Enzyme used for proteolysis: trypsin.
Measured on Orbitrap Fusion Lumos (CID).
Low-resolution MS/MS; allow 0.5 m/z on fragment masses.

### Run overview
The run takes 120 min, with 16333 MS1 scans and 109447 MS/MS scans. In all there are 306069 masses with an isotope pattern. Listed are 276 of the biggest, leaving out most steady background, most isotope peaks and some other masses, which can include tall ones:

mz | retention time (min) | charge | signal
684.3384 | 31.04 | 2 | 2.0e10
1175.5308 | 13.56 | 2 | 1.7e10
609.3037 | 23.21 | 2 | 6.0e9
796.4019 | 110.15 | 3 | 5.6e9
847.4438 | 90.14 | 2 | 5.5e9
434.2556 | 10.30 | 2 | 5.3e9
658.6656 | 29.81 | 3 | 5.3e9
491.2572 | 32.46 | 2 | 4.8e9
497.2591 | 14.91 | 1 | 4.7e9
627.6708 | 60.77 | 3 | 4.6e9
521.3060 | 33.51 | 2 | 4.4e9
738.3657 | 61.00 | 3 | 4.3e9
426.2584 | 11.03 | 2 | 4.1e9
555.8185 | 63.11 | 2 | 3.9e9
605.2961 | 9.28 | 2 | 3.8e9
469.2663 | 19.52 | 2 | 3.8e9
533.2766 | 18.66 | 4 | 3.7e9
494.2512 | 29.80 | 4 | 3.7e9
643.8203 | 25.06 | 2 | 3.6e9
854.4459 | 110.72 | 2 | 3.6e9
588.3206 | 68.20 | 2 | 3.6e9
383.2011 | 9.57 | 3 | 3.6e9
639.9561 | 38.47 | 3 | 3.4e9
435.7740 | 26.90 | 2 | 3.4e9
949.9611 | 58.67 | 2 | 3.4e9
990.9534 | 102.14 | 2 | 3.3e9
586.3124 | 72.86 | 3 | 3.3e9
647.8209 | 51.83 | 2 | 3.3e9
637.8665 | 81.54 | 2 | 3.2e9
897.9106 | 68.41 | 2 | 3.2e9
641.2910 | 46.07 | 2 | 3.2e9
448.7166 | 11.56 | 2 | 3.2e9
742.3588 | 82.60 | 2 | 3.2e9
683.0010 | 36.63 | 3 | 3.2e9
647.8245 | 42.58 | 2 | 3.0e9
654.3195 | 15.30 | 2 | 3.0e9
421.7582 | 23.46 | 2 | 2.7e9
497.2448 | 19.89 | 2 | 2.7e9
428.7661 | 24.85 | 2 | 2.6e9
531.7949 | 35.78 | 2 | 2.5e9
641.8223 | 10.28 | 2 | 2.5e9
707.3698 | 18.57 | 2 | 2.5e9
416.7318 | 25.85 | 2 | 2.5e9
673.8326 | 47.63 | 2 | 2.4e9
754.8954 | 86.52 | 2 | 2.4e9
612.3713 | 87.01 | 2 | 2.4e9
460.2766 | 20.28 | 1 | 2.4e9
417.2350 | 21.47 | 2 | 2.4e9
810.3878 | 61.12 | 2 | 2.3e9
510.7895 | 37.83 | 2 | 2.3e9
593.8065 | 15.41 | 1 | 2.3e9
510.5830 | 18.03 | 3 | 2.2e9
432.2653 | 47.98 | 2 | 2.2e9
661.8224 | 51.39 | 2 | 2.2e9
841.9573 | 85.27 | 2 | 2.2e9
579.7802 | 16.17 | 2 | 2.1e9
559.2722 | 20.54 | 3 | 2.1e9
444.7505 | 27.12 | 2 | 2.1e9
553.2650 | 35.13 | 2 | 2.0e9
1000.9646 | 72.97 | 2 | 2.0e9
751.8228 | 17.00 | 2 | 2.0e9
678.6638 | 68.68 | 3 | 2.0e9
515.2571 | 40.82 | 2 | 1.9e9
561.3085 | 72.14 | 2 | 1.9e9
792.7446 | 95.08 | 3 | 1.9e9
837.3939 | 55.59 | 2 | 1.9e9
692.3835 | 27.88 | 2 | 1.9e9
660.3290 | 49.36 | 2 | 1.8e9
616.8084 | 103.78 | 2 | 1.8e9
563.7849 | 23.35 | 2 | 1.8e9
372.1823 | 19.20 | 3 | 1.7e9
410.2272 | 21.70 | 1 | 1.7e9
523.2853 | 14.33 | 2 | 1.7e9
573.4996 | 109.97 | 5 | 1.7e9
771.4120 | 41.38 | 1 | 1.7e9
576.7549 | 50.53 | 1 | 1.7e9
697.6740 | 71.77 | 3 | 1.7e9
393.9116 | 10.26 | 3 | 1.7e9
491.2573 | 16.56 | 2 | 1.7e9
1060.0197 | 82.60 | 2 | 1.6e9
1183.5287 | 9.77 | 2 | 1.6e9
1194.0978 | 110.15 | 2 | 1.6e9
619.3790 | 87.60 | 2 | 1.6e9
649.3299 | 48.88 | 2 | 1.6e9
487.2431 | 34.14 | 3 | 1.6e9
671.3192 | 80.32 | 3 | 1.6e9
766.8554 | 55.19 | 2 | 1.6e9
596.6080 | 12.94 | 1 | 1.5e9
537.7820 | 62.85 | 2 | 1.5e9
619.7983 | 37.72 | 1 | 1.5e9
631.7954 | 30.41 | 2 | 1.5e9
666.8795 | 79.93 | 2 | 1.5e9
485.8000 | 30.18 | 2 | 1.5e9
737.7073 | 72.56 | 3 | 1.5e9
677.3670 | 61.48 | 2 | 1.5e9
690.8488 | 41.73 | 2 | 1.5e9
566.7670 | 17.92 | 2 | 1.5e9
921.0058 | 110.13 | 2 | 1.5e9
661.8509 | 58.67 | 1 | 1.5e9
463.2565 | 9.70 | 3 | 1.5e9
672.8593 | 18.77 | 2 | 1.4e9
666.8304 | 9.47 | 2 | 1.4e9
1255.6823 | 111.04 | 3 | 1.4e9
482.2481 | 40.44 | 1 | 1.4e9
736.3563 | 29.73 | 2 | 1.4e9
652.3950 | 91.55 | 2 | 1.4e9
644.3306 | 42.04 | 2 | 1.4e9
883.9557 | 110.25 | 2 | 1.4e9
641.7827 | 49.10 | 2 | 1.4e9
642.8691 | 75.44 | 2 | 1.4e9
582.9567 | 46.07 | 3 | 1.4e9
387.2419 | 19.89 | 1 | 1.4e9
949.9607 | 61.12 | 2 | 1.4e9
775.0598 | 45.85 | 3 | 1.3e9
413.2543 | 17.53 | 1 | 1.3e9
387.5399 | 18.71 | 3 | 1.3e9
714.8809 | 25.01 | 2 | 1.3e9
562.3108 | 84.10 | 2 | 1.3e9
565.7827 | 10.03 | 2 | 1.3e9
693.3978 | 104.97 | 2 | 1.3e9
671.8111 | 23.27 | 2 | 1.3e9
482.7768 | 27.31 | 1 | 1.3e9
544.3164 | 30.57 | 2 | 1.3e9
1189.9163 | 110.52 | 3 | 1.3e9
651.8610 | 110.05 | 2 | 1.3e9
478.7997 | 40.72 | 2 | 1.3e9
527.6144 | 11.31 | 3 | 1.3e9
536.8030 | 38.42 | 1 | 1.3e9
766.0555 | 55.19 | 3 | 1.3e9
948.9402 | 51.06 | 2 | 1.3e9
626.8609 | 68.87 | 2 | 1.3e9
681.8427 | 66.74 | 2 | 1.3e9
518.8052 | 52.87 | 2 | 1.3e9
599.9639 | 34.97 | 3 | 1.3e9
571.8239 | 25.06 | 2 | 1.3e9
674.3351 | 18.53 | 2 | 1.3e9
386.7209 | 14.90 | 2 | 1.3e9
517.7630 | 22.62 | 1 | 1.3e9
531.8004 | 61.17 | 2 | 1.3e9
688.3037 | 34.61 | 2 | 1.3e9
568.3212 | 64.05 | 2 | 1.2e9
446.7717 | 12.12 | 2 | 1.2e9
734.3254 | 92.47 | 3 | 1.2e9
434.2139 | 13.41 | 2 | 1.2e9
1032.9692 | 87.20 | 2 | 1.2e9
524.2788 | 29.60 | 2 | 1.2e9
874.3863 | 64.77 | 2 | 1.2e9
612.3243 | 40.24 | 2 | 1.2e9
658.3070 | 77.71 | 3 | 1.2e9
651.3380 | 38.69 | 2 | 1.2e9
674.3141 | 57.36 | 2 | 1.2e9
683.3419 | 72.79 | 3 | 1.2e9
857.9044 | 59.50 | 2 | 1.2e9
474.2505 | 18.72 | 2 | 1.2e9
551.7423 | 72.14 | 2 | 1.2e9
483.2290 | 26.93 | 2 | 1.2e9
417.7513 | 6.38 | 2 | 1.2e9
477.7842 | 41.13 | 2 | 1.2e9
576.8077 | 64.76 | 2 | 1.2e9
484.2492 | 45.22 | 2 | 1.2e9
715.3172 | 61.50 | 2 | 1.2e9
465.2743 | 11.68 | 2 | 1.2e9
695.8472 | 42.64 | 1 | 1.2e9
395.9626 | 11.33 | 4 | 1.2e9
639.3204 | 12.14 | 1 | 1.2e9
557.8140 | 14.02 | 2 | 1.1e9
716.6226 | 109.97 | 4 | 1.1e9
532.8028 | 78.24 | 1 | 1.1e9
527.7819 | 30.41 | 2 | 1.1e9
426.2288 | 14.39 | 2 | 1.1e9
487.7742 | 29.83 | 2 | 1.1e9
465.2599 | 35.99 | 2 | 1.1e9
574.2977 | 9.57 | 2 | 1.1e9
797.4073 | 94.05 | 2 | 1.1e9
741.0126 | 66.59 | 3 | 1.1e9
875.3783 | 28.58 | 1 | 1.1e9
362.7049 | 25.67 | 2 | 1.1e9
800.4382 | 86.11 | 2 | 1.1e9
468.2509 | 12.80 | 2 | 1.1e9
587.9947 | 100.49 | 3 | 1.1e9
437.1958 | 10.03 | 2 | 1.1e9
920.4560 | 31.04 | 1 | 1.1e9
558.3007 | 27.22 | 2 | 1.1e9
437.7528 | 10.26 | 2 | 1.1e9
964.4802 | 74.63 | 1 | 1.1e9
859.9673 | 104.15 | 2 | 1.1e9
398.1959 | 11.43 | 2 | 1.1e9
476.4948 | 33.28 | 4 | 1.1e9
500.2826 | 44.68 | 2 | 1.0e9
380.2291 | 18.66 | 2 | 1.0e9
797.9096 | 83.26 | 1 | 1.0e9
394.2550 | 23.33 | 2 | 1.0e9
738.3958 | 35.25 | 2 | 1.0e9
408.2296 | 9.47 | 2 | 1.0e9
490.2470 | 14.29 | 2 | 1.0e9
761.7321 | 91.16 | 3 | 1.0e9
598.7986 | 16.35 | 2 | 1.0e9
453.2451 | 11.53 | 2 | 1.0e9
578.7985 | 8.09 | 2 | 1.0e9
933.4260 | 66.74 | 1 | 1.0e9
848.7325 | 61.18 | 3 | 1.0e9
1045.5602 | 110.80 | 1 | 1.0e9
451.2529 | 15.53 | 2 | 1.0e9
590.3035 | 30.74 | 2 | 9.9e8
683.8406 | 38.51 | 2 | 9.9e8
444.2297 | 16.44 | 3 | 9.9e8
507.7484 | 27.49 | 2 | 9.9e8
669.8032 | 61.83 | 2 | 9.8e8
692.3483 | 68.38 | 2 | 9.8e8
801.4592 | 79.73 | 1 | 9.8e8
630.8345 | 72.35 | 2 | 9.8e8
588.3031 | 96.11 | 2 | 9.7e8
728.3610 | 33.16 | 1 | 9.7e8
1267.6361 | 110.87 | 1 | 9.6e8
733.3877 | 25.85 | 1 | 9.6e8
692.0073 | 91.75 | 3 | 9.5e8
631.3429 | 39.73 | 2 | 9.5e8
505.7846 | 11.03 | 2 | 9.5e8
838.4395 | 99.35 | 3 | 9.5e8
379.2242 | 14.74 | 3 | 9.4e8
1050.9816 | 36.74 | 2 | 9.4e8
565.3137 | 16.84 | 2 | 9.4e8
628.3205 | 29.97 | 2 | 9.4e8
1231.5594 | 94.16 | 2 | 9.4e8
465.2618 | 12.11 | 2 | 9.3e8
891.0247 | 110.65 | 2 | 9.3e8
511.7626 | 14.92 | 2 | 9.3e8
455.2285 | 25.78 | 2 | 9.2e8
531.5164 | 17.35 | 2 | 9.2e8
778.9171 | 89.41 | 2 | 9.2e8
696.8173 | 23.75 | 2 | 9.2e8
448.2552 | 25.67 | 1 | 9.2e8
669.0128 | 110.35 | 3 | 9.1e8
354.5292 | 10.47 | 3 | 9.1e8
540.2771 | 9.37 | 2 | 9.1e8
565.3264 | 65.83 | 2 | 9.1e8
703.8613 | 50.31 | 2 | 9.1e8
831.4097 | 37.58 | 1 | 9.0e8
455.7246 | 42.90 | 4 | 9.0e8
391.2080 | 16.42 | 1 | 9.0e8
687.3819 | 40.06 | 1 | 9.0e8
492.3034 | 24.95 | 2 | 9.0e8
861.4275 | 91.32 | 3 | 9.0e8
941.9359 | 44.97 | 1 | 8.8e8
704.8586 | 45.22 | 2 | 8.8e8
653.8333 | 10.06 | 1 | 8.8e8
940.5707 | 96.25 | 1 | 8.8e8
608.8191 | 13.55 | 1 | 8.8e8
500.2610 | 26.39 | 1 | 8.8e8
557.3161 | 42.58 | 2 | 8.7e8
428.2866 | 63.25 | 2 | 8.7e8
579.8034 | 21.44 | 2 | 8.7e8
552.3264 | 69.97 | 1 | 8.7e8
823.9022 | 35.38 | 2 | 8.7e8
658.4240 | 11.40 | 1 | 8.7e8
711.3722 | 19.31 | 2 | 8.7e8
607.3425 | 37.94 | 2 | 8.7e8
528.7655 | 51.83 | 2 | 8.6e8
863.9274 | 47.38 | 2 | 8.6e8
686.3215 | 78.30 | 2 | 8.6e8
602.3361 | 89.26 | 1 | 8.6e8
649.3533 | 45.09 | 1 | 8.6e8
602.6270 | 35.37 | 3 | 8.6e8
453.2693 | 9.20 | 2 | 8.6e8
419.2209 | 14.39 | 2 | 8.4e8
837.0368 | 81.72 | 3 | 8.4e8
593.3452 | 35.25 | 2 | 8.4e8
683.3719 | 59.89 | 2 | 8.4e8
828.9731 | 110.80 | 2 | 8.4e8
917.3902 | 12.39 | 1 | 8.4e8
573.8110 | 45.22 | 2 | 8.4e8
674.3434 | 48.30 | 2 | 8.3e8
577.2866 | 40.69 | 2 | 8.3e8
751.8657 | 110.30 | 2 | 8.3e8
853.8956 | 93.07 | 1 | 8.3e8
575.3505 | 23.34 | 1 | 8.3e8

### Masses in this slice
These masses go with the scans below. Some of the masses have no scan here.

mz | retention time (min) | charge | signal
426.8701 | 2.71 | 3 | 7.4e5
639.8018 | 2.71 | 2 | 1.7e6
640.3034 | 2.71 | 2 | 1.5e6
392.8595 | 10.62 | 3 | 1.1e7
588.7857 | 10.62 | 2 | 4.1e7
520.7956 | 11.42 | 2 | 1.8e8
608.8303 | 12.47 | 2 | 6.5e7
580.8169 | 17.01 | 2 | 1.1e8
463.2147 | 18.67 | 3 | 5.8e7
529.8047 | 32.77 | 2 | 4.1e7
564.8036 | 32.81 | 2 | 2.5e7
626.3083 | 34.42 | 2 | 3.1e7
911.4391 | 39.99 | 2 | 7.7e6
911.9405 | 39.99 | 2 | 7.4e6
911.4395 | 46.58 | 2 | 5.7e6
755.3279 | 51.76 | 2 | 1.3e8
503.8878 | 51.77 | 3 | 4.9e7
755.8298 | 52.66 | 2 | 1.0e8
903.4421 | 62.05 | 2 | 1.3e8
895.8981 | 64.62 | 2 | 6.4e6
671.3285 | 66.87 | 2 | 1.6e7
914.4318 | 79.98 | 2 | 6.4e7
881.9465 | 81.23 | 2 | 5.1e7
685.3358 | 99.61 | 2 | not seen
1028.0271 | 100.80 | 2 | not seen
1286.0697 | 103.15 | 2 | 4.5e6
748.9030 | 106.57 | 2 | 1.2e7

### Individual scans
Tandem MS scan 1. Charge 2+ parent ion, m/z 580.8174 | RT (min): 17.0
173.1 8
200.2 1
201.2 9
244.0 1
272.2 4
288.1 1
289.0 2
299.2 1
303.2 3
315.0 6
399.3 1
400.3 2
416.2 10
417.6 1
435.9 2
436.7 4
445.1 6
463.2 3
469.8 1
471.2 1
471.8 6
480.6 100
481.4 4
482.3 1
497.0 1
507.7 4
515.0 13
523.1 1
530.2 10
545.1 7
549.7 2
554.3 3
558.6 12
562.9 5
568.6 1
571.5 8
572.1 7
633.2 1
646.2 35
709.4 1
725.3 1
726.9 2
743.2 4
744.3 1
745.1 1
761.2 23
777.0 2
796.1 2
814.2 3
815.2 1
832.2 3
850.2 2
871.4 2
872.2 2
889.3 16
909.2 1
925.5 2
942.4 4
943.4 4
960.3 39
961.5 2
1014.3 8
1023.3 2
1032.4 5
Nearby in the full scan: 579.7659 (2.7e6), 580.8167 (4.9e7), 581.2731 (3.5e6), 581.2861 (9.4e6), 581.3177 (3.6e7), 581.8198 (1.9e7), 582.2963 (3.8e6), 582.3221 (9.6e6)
Peptide candidates:
1. TVAQDTELRK (99%)
Fragment assignments: 173.1 -> a(2); 303.2 -> y(2); 416.2 -> y(3); 445.1 -> y(7)^2; 480.6 -> y(8)^2; 515.0 -> b(5); 530.2 -> y(9)^2; 545.1 -> y(4); 646.2 -> y(5); 743.2 -> y(6)-H2O; 761.2 -> y(6); 872.2 -> y(7)-NH3; 889.3 -> y(7); 942.4 -> y(8)-H2O; 943.4 -> y(8)-NH3; 960.3 -> y(8); 961.5 -> y(8) 13C; 1014.3 -> b(9)

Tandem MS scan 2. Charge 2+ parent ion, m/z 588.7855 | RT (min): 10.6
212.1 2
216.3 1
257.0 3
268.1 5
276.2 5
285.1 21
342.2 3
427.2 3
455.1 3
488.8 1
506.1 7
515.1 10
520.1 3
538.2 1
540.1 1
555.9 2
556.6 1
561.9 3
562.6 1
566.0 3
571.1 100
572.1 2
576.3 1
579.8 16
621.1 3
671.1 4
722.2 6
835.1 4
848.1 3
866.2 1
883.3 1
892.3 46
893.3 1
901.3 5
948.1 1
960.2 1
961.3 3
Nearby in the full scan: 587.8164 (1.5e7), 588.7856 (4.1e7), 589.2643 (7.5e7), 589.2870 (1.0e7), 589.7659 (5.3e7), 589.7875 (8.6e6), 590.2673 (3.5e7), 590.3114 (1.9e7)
Peptide candidates:
1. FHGLTDTETR (99%)
Fragment assignments: 257.0 -> a(2); 276.2 -> y(2); 285.1 -> b(2); 342.2 -> b(3); 427.2 -> a(4); 455.1 -> b(4); 506.1 -> y(4); 515.1 -> y(9)^2; 579.8 -> prec-H2O^2; 621.1 -> y(5); 671.1 -> b(6); 722.2 -> y(6); 835.1 -> y(7); 892.3 -> y(8); 893.3 -> y(8) 13C; 901.3 -> b(8)

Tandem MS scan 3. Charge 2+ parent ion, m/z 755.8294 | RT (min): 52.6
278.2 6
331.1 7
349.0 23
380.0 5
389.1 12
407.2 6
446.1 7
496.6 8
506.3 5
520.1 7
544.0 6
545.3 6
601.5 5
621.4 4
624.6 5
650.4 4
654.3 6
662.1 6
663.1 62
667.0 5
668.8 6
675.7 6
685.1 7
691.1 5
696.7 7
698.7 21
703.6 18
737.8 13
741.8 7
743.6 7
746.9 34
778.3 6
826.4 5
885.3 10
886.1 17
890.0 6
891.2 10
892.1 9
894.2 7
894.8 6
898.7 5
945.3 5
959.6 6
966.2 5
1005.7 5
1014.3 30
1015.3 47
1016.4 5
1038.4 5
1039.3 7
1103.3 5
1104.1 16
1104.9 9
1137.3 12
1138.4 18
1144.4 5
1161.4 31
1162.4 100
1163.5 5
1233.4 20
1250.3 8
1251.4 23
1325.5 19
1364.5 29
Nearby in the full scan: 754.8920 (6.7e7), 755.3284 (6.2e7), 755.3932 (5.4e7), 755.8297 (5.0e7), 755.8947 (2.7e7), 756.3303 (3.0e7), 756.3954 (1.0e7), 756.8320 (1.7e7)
Peptide candidates:
1. NAYFEC(nem)IHEMK with an M+1 precursor (99%)
Fragment assignments: 278.2 -> y(2); 331.1 -> b(3)-H2O; 349.0 -> b(3); 389.1 -> y(3)-H2O; 407.2 -> y(3); 544.0 -> y(4); 663.1 -> y(9)^2; 698.7 -> y(10)^2; 885.3 -> y(6); 966.2 -> b(7); 1014.3 -> y(7); 1103.3 -> b(8); 1144.4 -> y(8)-NH3; 1161.4 -> y(8)

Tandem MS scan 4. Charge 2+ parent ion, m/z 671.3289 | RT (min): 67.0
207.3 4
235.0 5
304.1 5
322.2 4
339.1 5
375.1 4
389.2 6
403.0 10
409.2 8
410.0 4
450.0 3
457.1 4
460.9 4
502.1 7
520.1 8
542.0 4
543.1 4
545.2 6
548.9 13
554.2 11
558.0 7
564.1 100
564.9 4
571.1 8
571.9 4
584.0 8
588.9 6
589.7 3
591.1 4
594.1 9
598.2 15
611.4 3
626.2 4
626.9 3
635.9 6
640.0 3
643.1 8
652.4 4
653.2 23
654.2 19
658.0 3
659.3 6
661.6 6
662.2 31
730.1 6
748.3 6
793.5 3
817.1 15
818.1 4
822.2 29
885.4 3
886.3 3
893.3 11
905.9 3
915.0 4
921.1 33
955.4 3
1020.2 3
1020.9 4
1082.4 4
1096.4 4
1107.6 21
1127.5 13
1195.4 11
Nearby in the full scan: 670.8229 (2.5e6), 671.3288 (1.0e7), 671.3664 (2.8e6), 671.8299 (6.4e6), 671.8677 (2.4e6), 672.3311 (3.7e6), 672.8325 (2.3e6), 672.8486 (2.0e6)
Peptide candidates:
1. AYSVVC(nem)GSFGVK (99%)
Fragment assignments: 235.0 -> b(2); 304.1 -> b(3)-H2O; 403.0 -> b(4)-H2O; 450.0 -> y(4); 502.1 -> b(5)-H2O; 554.2 -> y(10)^2; 594.1 -> y(6); 662.2 -> prec-H2O^2; 730.1 -> b(6)-H2O; 748.3 -> b(6); 822.2 -> y(7); 921.1 -> y(8); 1020.2 -> y(9); 1096.4 -> b(10); 1107.6 -> y(10); 1195.4 -> b(11)

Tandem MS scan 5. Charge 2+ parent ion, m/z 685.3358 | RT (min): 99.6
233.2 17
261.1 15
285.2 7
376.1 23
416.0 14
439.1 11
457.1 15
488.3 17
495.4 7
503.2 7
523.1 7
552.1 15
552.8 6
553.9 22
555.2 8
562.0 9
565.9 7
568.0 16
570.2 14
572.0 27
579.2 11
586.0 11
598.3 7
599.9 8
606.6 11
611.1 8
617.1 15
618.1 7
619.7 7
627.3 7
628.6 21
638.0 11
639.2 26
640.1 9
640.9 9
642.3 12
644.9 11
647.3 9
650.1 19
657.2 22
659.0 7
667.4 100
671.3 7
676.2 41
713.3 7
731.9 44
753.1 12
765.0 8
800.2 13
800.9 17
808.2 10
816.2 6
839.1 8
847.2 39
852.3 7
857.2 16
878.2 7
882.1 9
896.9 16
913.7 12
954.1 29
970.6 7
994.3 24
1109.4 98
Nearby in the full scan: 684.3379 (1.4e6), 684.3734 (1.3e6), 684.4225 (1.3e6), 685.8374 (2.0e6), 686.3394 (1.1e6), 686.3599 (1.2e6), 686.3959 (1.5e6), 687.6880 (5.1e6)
Peptide candidates:
1. LFDFDDESILR (99%)
Fragment assignments: 233.2 -> a(2); 261.1 -> b(2); 376.1 -> b(3); 488.3 -> y(4); 523.1 -> b(4); 555.2 -> y(9)^2; 617.1 -> y(5); 618.1 -> y(5) 13C; 619.7 -> y(10)-H2O^2; 628.6 -> y(10)^2; 638.0 -> b(5); 676.2 -> prec-H2O^2; 731.9 -> y(6); 753.1 -> b(6); 847.2 -> y(7); 882.1 -> b(7); 994.3 -> y(8); 1109.4 -> y(9)

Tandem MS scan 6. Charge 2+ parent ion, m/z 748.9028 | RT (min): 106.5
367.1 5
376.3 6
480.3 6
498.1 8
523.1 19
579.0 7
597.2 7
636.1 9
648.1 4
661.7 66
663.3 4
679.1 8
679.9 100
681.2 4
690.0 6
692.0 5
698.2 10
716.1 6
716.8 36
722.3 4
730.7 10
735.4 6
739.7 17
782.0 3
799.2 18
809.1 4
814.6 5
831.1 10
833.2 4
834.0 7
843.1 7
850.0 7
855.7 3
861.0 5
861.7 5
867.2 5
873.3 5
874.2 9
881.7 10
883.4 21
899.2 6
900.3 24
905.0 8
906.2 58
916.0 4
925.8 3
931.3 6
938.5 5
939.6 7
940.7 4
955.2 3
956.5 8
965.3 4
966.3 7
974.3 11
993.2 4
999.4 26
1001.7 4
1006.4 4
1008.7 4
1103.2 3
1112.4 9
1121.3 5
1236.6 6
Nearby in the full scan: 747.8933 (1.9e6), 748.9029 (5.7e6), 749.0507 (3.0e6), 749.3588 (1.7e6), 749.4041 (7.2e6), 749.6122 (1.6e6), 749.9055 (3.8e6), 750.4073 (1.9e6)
Peptide candidates:
1. SSPILVTYLFDNK (99%)
Fragment assignments: 367.1 -> b(4)-H2O; 480.3 -> b(5)-H2O; 498.1 -> b(5); 523.1 -> y(4); 597.2 -> b(6); 636.1 -> y(5); 661.7 -> y(11)^2; 698.2 -> b(7); 739.7 -> prec-H2O^2; 799.2 -> y(6); 900.3 -> y(7); 956.5 -> b(9)-H2O; 974.3 -> b(9); 999.4 -> y(8); 1112.4 -> y(9); 1236.6 -> b(11)

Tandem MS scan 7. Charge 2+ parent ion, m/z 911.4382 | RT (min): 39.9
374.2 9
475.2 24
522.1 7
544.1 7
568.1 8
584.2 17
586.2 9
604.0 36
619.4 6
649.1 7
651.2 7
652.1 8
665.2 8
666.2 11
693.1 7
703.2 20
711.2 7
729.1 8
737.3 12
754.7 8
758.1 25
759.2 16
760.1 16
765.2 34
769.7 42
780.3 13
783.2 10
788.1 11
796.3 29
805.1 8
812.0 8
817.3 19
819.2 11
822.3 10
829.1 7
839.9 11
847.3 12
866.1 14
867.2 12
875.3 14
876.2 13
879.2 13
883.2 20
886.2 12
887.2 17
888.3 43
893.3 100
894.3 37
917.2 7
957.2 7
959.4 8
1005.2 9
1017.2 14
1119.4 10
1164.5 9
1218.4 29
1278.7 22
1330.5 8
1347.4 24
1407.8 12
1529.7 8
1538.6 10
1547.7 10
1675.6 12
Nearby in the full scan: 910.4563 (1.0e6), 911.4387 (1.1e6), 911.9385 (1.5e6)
Peptide candidates:
1. ALVMENM(ox)EANVETVQK (99%)
Fragment assignments: 374.2 -> y(3); 475.2 -> y(4); 544.1 -> b(5); 586.2 -> y(5)-H2O; 604.0 -> y(5); 703.2 -> y(6); 769.7 -> y(13)^2; 788.1 -> b(7)-NH3; 805.1 -> b(7); 817.3 -> y(7); 819.2 -> y(14)^2; 888.3 -> y(8); 917.2 -> b(8)-NH3; 1005.2 -> b(9); 1017.2 -> y(9); 1119.4 -> b(10); 1164.5 -> y(10); 1218.4 -> b(11); 1278.7 -> y(11); 1330.5 -> b(12)-NH3; 1347.4 -> b(12); 1529.7 -> b(14)-H2O; 1538.6 -> y(13); 1547.7 -> b(14); 1675.6 -> b(15)

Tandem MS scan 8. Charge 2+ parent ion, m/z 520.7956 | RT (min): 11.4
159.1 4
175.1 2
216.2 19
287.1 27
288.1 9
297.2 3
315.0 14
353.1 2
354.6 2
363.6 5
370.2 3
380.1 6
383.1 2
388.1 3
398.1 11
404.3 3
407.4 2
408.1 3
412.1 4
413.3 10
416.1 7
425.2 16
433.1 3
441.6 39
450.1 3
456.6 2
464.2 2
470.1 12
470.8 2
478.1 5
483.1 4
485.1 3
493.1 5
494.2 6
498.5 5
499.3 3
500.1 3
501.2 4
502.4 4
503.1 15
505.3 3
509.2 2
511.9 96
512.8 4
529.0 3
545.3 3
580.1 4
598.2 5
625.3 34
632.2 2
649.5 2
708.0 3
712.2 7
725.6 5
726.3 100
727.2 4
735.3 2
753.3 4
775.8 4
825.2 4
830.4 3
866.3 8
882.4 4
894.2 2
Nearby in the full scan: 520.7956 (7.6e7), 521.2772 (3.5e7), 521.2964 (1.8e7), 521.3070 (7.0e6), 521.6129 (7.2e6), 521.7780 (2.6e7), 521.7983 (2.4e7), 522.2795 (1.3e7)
Peptide candidates:
1. SGGLTISHLR (99%)
Fragment assignments: 175.1 -> y(1); 287.1 -> a(4); 315.0 -> b(4); 398.1 -> b(5)-H2O; 416.1 -> b(5); 425.2 -> y(3); 494.2 -> y(4)-H2O; 511.9 -> prec-H2O^2; 529.0 -> b(6); 598.2 -> b(7)-H2O; 625.3 -> y(5); 726.3 -> y(6); 727.2 -> y(6) 13C; 735.3 -> b(8)-H2O; 753.3 -> b(8); 866.3 -> b(9)

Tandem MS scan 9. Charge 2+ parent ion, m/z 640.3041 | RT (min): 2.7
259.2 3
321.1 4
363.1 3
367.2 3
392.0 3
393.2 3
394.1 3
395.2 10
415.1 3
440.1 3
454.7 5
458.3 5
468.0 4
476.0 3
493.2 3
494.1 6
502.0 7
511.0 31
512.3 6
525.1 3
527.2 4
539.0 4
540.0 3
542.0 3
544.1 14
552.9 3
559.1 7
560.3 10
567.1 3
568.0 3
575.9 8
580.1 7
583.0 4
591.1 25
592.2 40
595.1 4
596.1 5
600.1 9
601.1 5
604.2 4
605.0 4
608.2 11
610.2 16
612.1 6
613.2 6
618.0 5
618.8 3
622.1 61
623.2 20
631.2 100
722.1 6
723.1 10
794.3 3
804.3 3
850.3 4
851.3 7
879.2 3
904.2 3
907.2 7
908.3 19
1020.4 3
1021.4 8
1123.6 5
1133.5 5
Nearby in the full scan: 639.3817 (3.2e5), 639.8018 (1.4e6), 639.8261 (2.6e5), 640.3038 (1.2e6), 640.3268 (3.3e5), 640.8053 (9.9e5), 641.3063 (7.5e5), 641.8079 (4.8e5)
Peptide candidates:
1. EELGGAYTHSSK with an M+1 precursor (99%)
Fragment assignments: 259.2 -> b(2); 321.1 -> y(3); 440.1 -> y(4)-H2O; 511.0 -> y(10)^2; 850.3 -> y(8); 1020.4 -> y(10)

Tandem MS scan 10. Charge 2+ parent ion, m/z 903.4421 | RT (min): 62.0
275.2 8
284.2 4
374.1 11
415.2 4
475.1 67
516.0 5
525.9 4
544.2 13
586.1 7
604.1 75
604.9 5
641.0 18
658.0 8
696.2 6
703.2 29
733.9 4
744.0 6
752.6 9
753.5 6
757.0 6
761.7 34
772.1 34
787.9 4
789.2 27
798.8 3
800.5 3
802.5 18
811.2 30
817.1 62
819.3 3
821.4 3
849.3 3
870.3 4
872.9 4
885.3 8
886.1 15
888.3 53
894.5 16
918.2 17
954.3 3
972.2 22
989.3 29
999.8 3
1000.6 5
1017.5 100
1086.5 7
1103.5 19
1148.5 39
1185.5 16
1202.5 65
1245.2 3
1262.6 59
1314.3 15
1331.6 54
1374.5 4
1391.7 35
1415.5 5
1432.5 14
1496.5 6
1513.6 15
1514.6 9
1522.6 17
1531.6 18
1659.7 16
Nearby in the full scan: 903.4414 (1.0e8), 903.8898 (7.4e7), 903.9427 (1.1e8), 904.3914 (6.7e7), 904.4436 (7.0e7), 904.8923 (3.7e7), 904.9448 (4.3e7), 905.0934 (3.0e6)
Relative to scan 7, the neutral mass is about 15.99 Da lighter. Recurring here: that scan's b(5), y(3), y(4), y(5), y(6), y(7), y(8) and y(9). Moved by the same mass: that scan's b(7) to 789.2, b(9) to 989.3, b(10) to 1103.5, b(11) to 1202.5, b(12) to 1331.6.
Peptide candidates:
1. ALVMENMEANVETVQK (99%)
Fragment assignments: 275.2 -> y(2); 284.2 -> b(3); 374.1 -> y(3); 415.2 -> b(4); 475.1 -> y(4); 516.0 -> a(5); 544.2 -> b(5); 604.1 -> y(5); 641.0 -> b(6)-NH3; 696.2 -> y(12)^2; 703.2 -> y(6); 761.7 -> y(13)^2; 772.1 -> b(7)-NH3; 789.2 -> b(7); 802.5 -> y(14)-H2O^2; 811.2 -> y(14)^2; 817.1 -> y(7); 870.3 -> y(8)-H2O; 888.3 -> y(8); 894.5 -> prec-H2O^2; 918.2 -> b(8); 972.2 -> b(9)-NH3; 989.3 -> b(9); 1000.6 -> y(9)-NH3; 1017.5 -> y(9); 1086.5 -> b(10)-NH3; 1103.5 -> b(10); 1148.5 -> y(10); 1185.5 -> b(11)-NH3; 1202.5 -> b(11); 1262.6 -> y(11); 1314.3 -> b(12)-NH3; 1331.6 -> b(12); 1374.5 -> y(12)-NH3; 1391.7 -> y(12); 1415.5 -> b(13)-NH3; 1432.5 -> b(13); 1513.6 -> b(14)-H2O; 1522.6 -> y(13); 1531.6 -> b(14); 1659.7 -> b(15)

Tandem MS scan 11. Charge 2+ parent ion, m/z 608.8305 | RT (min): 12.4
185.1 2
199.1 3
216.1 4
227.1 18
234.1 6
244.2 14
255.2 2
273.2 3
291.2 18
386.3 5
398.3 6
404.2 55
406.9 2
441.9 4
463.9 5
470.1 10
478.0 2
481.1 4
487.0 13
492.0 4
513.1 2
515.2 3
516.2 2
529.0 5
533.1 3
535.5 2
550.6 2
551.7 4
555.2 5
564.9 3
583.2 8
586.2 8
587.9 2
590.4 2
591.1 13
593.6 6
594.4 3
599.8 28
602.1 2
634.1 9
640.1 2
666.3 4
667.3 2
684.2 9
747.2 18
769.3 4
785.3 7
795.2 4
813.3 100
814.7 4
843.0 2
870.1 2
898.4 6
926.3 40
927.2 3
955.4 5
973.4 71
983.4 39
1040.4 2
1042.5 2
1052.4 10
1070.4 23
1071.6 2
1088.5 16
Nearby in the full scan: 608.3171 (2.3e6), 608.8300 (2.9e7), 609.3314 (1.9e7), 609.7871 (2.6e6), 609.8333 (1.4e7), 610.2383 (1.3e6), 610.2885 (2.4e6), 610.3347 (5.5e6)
Peptide candidates:
1. SRPELTEIGSK (99%)
Fragment assignments: 227.1 -> b(2)-NH3; 234.1 -> y(2); 244.2 -> b(2); 291.2 -> y(3); 404.2 -> y(4); 470.1 -> b(4); 487.0 -> y(9)^2; 515.2 -> y(5)-H2O; 533.1 -> y(5); 555.2 -> a(5); 583.2 -> b(5); 599.8 -> prec-H2O^2; 634.1 -> y(6); 666.3 -> b(6)-H2O; 684.2 -> b(6); 747.2 -> y(7); 785.3 -> a(7); 795.2 -> b(7)-H2O; 813.3 -> b(7); 926.3 -> b(8); 927.2 -> b(8) 13C; 973.4 -> y(9); 983.4 -> b(9); 1052.4 -> b(10)-H2O; 1070.4 -> b(10)

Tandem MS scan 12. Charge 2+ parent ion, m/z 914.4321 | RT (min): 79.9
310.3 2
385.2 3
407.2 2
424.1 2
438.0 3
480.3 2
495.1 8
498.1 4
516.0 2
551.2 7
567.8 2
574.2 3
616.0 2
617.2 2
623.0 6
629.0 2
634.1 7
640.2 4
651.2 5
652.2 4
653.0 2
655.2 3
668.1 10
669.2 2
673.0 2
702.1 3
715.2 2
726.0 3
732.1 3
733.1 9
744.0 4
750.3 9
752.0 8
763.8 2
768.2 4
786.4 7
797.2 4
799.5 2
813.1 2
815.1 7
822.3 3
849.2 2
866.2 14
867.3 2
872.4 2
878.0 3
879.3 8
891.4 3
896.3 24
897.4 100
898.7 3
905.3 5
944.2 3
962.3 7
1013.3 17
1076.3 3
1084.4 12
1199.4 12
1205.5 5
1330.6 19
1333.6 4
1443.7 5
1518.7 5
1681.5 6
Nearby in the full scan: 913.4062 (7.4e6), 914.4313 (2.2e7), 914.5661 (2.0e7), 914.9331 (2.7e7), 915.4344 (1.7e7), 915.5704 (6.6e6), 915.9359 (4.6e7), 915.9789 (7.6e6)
Peptide candidates:
1. LAAEIMDAFNEQGGAYK (99%)
Fragment assignments: 385.2 -> b(4); 438.0 -> y(4); 480.3 -> b(5)-H2O; 495.1 -> y(5); 498.1 -> b(5); 623.0 -> y(6); 629.0 -> b(6); 744.0 -> b(7); 797.2 -> b(8)-H2O; 815.1 -> b(8); 822.3 -> y(15)^2; 866.2 -> y(8); 867.3 -> y(8) 13C; 905.3 -> prec-H2O^2; 944.2 -> b(9)-H2O; 962.3 -> b(9); 1013.3 -> y(9); 1076.3 -> b(10); 1084.4 -> y(10); 1199.4 -> y(11); 1205.5 -> b(11); 1330.6 -> y(12); 1333.6 -> b(12); 1443.7 -> y(13); 1518.7 -> b(15); 1681.5 -> b(16)

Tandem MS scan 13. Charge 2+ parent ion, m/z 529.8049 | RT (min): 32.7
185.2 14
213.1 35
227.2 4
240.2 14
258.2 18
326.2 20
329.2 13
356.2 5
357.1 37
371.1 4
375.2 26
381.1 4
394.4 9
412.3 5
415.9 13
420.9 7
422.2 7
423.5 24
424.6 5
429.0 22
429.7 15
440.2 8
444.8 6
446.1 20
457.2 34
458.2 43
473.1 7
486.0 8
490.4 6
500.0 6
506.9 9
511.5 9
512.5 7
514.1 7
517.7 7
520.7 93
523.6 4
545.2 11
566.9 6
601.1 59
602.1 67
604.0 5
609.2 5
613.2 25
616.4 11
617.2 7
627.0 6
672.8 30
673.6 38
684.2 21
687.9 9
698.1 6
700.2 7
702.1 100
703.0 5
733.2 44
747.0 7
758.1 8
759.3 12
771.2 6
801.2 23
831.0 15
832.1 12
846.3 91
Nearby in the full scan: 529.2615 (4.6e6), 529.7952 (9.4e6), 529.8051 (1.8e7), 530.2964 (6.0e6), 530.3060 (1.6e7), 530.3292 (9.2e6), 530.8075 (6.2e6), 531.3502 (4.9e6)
Peptide candidates:
1. IVIMGVANNK (99%)
Fragment assignments: 185.2 -> a(2); 213.1 -> b(2); 326.2 -> b(3); 357.1 -> y(3)-H2O; 375.2 -> y(3); 423.5 -> y(8)^2; 429.0 -> y(4)-NH3 or a(4); 446.1 -> y(4); 457.2 -> b(4); 473.1 -> y(9)^2; 514.1 -> b(5); 520.7 -> prec-H2O^2; 545.2 -> y(5); 602.1 -> y(6); 613.2 -> b(6); 684.2 -> b(7); 733.2 -> y(7); 846.3 -> y(8)

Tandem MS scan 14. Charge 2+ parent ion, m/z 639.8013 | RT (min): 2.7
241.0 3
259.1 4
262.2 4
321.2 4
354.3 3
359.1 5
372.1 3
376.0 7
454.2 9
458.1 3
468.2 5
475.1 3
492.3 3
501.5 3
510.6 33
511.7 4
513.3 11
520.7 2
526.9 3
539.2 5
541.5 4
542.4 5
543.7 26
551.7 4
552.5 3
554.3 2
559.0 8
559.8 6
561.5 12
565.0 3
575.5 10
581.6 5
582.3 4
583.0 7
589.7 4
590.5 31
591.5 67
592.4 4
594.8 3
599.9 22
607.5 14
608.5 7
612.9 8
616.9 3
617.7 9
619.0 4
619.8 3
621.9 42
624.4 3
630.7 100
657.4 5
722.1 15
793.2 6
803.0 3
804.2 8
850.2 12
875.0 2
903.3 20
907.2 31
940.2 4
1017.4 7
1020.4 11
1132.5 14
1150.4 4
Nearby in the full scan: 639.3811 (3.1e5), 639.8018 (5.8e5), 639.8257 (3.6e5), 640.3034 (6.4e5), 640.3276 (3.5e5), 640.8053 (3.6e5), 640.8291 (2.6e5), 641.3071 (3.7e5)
Peptide candidates:
1. EELGGAYTHSSK (99%)
Fragment assignments: 241.0 -> b(2)-H2O; 259.1 -> b(2); 321.2 -> y(3); 372.1 -> b(3); 454.2 -> y(9)^2; 468.2 -> b(5)-H2O; 510.6 -> y(10)^2; 539.2 -> b(6)-H2O; 559.0 -> y(5); 575.5 -> y(11)^2; 630.7 -> prec-H2O^2; 722.1 -> y(6); 803.0 -> b(8)-H2O; 850.2 -> y(8); 907.2 -> y(9); 940.2 -> b(9)-H2O; 1020.4 -> y(10); 1132.5 -> b(11) or y(11)-NH3

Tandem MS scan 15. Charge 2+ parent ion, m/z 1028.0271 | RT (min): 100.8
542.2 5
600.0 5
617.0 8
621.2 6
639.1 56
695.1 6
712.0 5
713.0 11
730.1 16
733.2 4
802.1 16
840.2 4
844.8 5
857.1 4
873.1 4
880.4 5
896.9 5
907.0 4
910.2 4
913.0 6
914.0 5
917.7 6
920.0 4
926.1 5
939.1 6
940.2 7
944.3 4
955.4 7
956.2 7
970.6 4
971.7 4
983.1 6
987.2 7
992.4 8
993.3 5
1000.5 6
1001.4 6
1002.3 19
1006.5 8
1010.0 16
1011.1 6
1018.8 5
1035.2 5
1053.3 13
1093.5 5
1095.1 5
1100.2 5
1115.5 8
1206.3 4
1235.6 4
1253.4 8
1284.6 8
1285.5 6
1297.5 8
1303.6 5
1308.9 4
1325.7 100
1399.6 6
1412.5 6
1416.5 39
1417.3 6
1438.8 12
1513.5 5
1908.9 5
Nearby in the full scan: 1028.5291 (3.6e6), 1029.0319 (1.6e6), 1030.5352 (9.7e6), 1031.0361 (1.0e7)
Peptide candidates:
1. LNEEMLPLIEAYPPPSNK (99%)
Fragment assignments: 542.2 -> y(5); 600.0 -> b(5)-NH3; 617.0 -> b(5); 621.2 -> y(6)-H2O; 639.1 -> y(6); 730.1 -> b(6); 802.1 -> y(7); 873.1 -> y(8); 940.2 -> b(8); 1002.3 -> y(9); 1018.8 -> prec-H2O^2; 1053.3 -> b(9); 1115.5 -> y(10); 1235.6 -> b(11)-H2O; 1253.4 -> b(11); 1325.7 -> y(12); 1399.6 -> b(12)-NH3; 1416.5 -> b(12); 1417.3 -> b(12) 13C; 1438.8 -> y(13); 1513.5 -> b(13)

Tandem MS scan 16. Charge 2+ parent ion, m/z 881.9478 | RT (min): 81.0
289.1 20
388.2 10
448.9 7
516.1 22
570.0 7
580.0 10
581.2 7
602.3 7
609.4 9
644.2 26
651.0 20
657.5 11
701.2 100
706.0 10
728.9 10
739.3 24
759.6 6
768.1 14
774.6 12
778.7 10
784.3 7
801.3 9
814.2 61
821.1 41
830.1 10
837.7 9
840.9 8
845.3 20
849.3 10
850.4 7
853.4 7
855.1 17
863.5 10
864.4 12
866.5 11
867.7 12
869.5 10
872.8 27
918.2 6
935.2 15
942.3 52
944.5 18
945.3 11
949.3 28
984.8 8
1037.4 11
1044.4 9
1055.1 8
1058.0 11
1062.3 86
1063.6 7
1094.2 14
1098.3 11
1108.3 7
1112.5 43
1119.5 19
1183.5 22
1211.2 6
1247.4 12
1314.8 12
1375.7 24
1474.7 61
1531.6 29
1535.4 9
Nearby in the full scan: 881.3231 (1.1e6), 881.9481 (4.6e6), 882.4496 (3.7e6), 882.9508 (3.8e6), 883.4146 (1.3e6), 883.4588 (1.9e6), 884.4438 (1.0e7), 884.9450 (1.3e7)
Peptide candidates:
1. DVAYMAGLQIGQQVGGR (99%)
Fragment assignments: 289.1 -> y(3); 388.2 -> y(4); 448.9 -> b(4); 516.1 -> y(5); 580.0 -> b(5); 644.2 -> y(6); 651.0 -> b(6); 701.2 -> y(7); 739.3 -> y(14)^2; 814.2 -> y(8); 821.1 -> b(8); 872.8 -> prec-H2O^2; 942.3 -> y(9); 949.3 -> b(9); 1044.4 -> b(10)-H2O; 1062.3 -> b(10); 1112.5 -> y(11); 1119.5 -> b(11); 1183.5 -> y(12); 1247.4 -> b(12); 1375.7 -> b(13); 1474.7 -> b(14); 1531.6 -> b(15)

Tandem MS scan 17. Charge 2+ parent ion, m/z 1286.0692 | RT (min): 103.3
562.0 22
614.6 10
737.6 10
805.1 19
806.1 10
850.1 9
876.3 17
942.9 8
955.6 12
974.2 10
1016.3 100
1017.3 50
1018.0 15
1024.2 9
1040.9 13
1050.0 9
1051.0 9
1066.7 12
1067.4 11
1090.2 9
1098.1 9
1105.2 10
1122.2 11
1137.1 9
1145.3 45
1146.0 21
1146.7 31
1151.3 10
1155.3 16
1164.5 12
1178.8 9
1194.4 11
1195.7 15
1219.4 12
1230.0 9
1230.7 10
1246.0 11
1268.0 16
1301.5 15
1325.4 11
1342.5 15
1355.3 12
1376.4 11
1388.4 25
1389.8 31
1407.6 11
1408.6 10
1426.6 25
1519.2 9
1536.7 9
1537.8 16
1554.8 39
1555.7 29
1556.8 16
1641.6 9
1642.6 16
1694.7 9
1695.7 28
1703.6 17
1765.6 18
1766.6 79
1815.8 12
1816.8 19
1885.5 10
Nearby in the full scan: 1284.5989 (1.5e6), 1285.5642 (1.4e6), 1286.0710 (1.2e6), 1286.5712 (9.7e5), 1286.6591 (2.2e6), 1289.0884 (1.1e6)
Peptide candidates:
1. FYFIDNEHYFNGFAPYEGDPK with an M+1 precursor (35%)
2. FYFIDNEHYFN(deam)GFAPYEGDPK (25%)
3. something else (40%)
The extra dalton could be deamidation or an isotope peak.
Fragment assignments for the first candidate: 805.1 -> y(7); 806.1 -> y(7) 13C; 876.3 -> y(8); 942.9 -> y(16)^2; 1194.4 -> y(11); 1376.4 -> b(10); 1641.6 -> y(14); 1694.7 -> b(13); 1765.6 -> b(14)

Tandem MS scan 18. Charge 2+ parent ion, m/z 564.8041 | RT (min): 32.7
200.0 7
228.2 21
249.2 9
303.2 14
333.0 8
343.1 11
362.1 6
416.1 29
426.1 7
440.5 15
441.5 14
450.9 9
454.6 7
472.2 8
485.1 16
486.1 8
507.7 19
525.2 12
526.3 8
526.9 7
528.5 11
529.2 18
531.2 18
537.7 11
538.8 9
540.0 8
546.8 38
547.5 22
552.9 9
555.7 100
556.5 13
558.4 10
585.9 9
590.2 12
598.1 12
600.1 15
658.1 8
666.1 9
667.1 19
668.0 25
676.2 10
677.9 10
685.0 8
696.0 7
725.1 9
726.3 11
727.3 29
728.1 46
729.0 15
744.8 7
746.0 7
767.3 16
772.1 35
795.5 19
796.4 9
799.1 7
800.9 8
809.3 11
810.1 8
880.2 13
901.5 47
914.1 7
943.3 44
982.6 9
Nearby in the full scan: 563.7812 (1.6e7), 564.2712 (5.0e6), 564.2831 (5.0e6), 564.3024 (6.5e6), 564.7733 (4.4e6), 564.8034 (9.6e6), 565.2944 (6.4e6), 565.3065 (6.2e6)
Peptide candidates:
1. NLENEIIQR (99%)
Fragment assignments: 200.0 -> a(2); 228.2 -> b(2); 303.2 -> y(2); 416.1 -> y(3); 507.7 -> y(8)^2; 529.2 -> y(4); 555.7 -> prec-H2O^2; 600.1 -> b(5); 658.1 -> y(5); 696.0 -> b(6)-NH3; 772.1 -> y(6); 809.3 -> b(7)-NH3; 901.5 -> y(7)

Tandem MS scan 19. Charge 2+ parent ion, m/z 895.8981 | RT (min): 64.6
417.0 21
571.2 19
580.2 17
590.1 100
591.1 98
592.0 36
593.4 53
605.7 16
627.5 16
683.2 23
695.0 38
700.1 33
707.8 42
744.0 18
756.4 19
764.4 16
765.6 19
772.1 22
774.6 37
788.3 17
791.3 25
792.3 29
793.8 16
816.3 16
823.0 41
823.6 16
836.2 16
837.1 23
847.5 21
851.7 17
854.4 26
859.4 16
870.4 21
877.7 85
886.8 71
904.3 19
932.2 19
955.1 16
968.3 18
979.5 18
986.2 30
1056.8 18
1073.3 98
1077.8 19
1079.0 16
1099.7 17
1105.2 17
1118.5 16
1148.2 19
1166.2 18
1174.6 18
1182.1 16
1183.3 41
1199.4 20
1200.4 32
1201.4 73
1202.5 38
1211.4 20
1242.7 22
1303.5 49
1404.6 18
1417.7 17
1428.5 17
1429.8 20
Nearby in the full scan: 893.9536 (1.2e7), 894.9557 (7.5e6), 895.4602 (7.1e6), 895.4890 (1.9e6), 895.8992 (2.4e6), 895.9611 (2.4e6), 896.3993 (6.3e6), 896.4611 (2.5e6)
Peptide candidates:
1. EIMNTESYQDYLER (99%)
Fragment assignments: 417.0 -> y(3); 580.2 -> y(4); 695.0 -> y(5); 700.1 -> b(6)-H2O; 774.6 -> y(12)^2; 823.0 -> y(6); 886.8 -> prec-H2O^2; 968.3 -> b(8); 986.2 -> y(7); 1073.3 -> y(8); 1211.4 -> b(10); 1303.5 -> y(10)

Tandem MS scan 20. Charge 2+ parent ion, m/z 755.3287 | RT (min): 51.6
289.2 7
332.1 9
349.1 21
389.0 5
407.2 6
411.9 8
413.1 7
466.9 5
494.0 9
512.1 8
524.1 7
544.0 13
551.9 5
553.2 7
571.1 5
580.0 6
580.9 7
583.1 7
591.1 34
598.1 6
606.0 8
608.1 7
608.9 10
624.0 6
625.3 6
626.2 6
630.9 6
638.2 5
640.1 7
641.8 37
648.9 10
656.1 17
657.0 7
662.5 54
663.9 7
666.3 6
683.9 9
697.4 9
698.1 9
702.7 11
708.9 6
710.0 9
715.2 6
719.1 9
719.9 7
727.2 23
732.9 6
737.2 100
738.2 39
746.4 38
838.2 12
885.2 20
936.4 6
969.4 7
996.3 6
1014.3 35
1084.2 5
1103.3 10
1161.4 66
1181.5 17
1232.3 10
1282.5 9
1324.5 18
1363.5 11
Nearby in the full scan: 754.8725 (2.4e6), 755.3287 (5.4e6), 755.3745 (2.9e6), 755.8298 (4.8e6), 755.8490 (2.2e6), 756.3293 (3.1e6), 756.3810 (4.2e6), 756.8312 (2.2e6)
Peptide candidates:
1. NAYFEC(nem)IHEMK (99%)
Fragment assignments: 332.1 -> b(3)-NH3; 349.1 -> b(3); 389.0 -> y(3)-H2O; 407.2 -> y(3); 544.0 -> y(4); 608.1 -> b(5)-NH3; 640.1 -> y(5)-NH3; 662.5 -> y(9)^2; 746.4 -> prec-H2O^2; 885.2 -> y(6); 996.3 -> y(7)-H2O; 1014.3 -> y(7); 1103.3 -> b(8); 1161.4 -> y(8); 1232.3 -> b(9); 1324.5 -> y(9); 1363.5 -> b(10)

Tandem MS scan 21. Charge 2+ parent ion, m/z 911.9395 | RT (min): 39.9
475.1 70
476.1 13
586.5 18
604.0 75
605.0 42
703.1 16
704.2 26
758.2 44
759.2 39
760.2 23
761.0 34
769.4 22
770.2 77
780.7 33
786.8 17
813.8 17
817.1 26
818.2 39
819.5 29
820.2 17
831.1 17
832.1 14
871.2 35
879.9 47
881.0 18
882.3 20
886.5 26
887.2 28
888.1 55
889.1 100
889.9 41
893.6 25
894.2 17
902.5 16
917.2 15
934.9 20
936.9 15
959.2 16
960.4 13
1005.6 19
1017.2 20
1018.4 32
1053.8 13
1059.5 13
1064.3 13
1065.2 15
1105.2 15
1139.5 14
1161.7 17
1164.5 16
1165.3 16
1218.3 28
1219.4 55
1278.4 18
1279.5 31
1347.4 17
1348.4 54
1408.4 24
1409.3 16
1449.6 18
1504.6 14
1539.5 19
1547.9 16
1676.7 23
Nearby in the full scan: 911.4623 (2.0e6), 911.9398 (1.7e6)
Peptide candidates:
1. ALVMENM(ox)EANVETVQK with an M+1 precursor (85%)
2. ALVMENM(ox)EAN(deam)VETVQK (10%)
The extra dalton could be deamidation or an isotope peak.
Fragment assignments for the first candidate: 475.1 -> y(4); 476.1 -> y(4) 13C; 604.0 -> y(5); 703.1 -> y(6); 704.2 -> y(12)^2; 770.2 -> y(13)^2; 817.1 -> y(7); 888.1 -> y(8); 902.5 -> prec-H2O^2; 917.2 -> b(8)-NH3; 1017.2 -> y(9); 1164.5 -> y(10); 1218.3 -> b(11); 1278.4 -> y(11); 1347.4 -> b(12)

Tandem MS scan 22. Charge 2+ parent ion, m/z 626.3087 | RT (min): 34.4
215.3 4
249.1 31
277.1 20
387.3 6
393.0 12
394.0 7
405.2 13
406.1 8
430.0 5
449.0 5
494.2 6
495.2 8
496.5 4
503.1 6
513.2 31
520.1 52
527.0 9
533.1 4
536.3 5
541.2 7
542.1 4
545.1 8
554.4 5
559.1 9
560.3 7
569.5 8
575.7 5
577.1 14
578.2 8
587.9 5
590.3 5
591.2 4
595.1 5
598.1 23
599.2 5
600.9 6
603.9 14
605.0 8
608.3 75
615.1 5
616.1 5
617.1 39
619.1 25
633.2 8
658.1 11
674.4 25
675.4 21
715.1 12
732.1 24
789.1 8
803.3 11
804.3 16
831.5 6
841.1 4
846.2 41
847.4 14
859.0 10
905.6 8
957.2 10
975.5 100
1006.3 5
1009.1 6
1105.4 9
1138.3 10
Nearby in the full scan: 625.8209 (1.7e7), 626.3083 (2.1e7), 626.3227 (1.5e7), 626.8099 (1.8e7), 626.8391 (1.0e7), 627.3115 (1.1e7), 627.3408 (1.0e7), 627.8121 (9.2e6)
Peptide candidates:
1. LYENLVDEEK (99%)
Fragment assignments: 249.1 -> a(2); 277.1 -> b(2); 405.2 -> y(3); 520.1 -> y(4) or b(4); 569.5 -> y(9)^2; 615.1 -> b(5)-H2O; 616.1 -> b(5)-NH3; 617.1 -> prec-H2O^2; 619.1 -> y(5); 633.2 -> b(5); 732.1 -> y(6) or b(6); 846.2 -> y(7); 975.5 -> y(8); 1105.4 -> b(9); 1138.3 -> y(9)

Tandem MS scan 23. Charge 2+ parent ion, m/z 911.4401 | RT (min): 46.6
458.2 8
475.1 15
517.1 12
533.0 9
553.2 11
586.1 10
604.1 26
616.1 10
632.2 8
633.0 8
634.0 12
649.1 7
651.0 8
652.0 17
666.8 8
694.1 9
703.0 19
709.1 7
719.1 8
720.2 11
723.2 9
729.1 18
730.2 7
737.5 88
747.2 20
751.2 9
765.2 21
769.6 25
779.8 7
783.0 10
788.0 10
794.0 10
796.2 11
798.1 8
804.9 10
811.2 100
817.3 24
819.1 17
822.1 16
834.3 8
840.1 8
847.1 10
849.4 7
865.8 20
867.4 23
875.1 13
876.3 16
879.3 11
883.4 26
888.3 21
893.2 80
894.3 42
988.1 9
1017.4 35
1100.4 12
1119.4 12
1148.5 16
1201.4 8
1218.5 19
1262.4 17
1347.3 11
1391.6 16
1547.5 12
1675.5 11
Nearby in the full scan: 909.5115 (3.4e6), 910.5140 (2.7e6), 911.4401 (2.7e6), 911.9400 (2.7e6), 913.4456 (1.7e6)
The same precursor as scan 7, but 7 min later. A modification may sit on another residue here, which would move the fragments between the two sites. Recurring here: scan 7's b(15), y(4), y(5), y(6), y(7), y(8), y(9) and y(13)^2.
Peptide candidates:
1. ALVM(ox)ENMEANVETVQK (99%)
Fragment assignments: 458.2 -> y(4)-NH3; 475.1 -> y(4); 586.1 -> y(5)-H2O; 604.1 -> y(5); 703.0 -> y(6); 769.6 -> y(13)^2; 817.3 -> y(7); 888.3 -> y(8); 988.1 -> b(9)-NH3; 1017.4 -> y(9); 1119.4 -> b(10); 1148.5 -> y(10); 1201.4 -> b(11)-NH3; 1218.5 -> b(11); 1262.4 -> y(11); 1347.3 -> b(12); 1391.6 -> y(12); 1547.5 -> b(14); 1675.5 -> b(15)

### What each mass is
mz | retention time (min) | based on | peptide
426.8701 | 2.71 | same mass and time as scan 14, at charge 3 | EELGGAYTHSSK
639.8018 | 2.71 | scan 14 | EELGGAYTHSSK
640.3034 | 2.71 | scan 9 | EELGGAYTHSSK with an M+1 precursor
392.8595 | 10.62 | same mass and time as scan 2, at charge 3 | FHGLTDTETR
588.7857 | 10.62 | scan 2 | FHGLTDTETR
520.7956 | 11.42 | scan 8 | SGGLTISHLR
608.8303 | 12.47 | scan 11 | SRPELTEIGSK
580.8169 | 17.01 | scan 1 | TVAQDTELRK
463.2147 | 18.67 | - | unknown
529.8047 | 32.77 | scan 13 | IVIMGVANNK
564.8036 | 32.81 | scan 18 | NLENEIIQR
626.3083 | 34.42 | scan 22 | LYENLVDEEK
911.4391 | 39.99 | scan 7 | ALVMENM(ox)EANVETVQK
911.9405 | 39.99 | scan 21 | ALVMENM(ox)EANVETVQK with an M+1 precursor
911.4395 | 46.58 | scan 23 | ALVM(ox)ENMEANVETVQK
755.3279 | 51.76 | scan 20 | NAYFEC(nem)IHEMK
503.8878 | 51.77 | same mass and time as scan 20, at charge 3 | NAYFEC(nem)IHEMK
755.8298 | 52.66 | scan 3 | NAYFEC(nem)IHEMK with an M+1 precursor
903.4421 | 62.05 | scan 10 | ALVMENMEANVETVQK
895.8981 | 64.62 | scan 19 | EIMNTESYQDYLER
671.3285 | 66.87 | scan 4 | AYSVVC(nem)GSFGVK
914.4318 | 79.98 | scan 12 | LAAEIMDAFNEQGGAYK
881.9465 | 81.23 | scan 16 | DVAYMAGLQIGQQVGGR
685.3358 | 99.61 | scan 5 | LFDFDDESILR
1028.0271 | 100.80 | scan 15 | LNEEMLPLIEAYPPPSNK
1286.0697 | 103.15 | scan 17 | FYFIDNEHYFNGFAPYEGDPK with an M+1 precursor (only a guess)
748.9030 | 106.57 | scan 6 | SSPILVTYLFDNK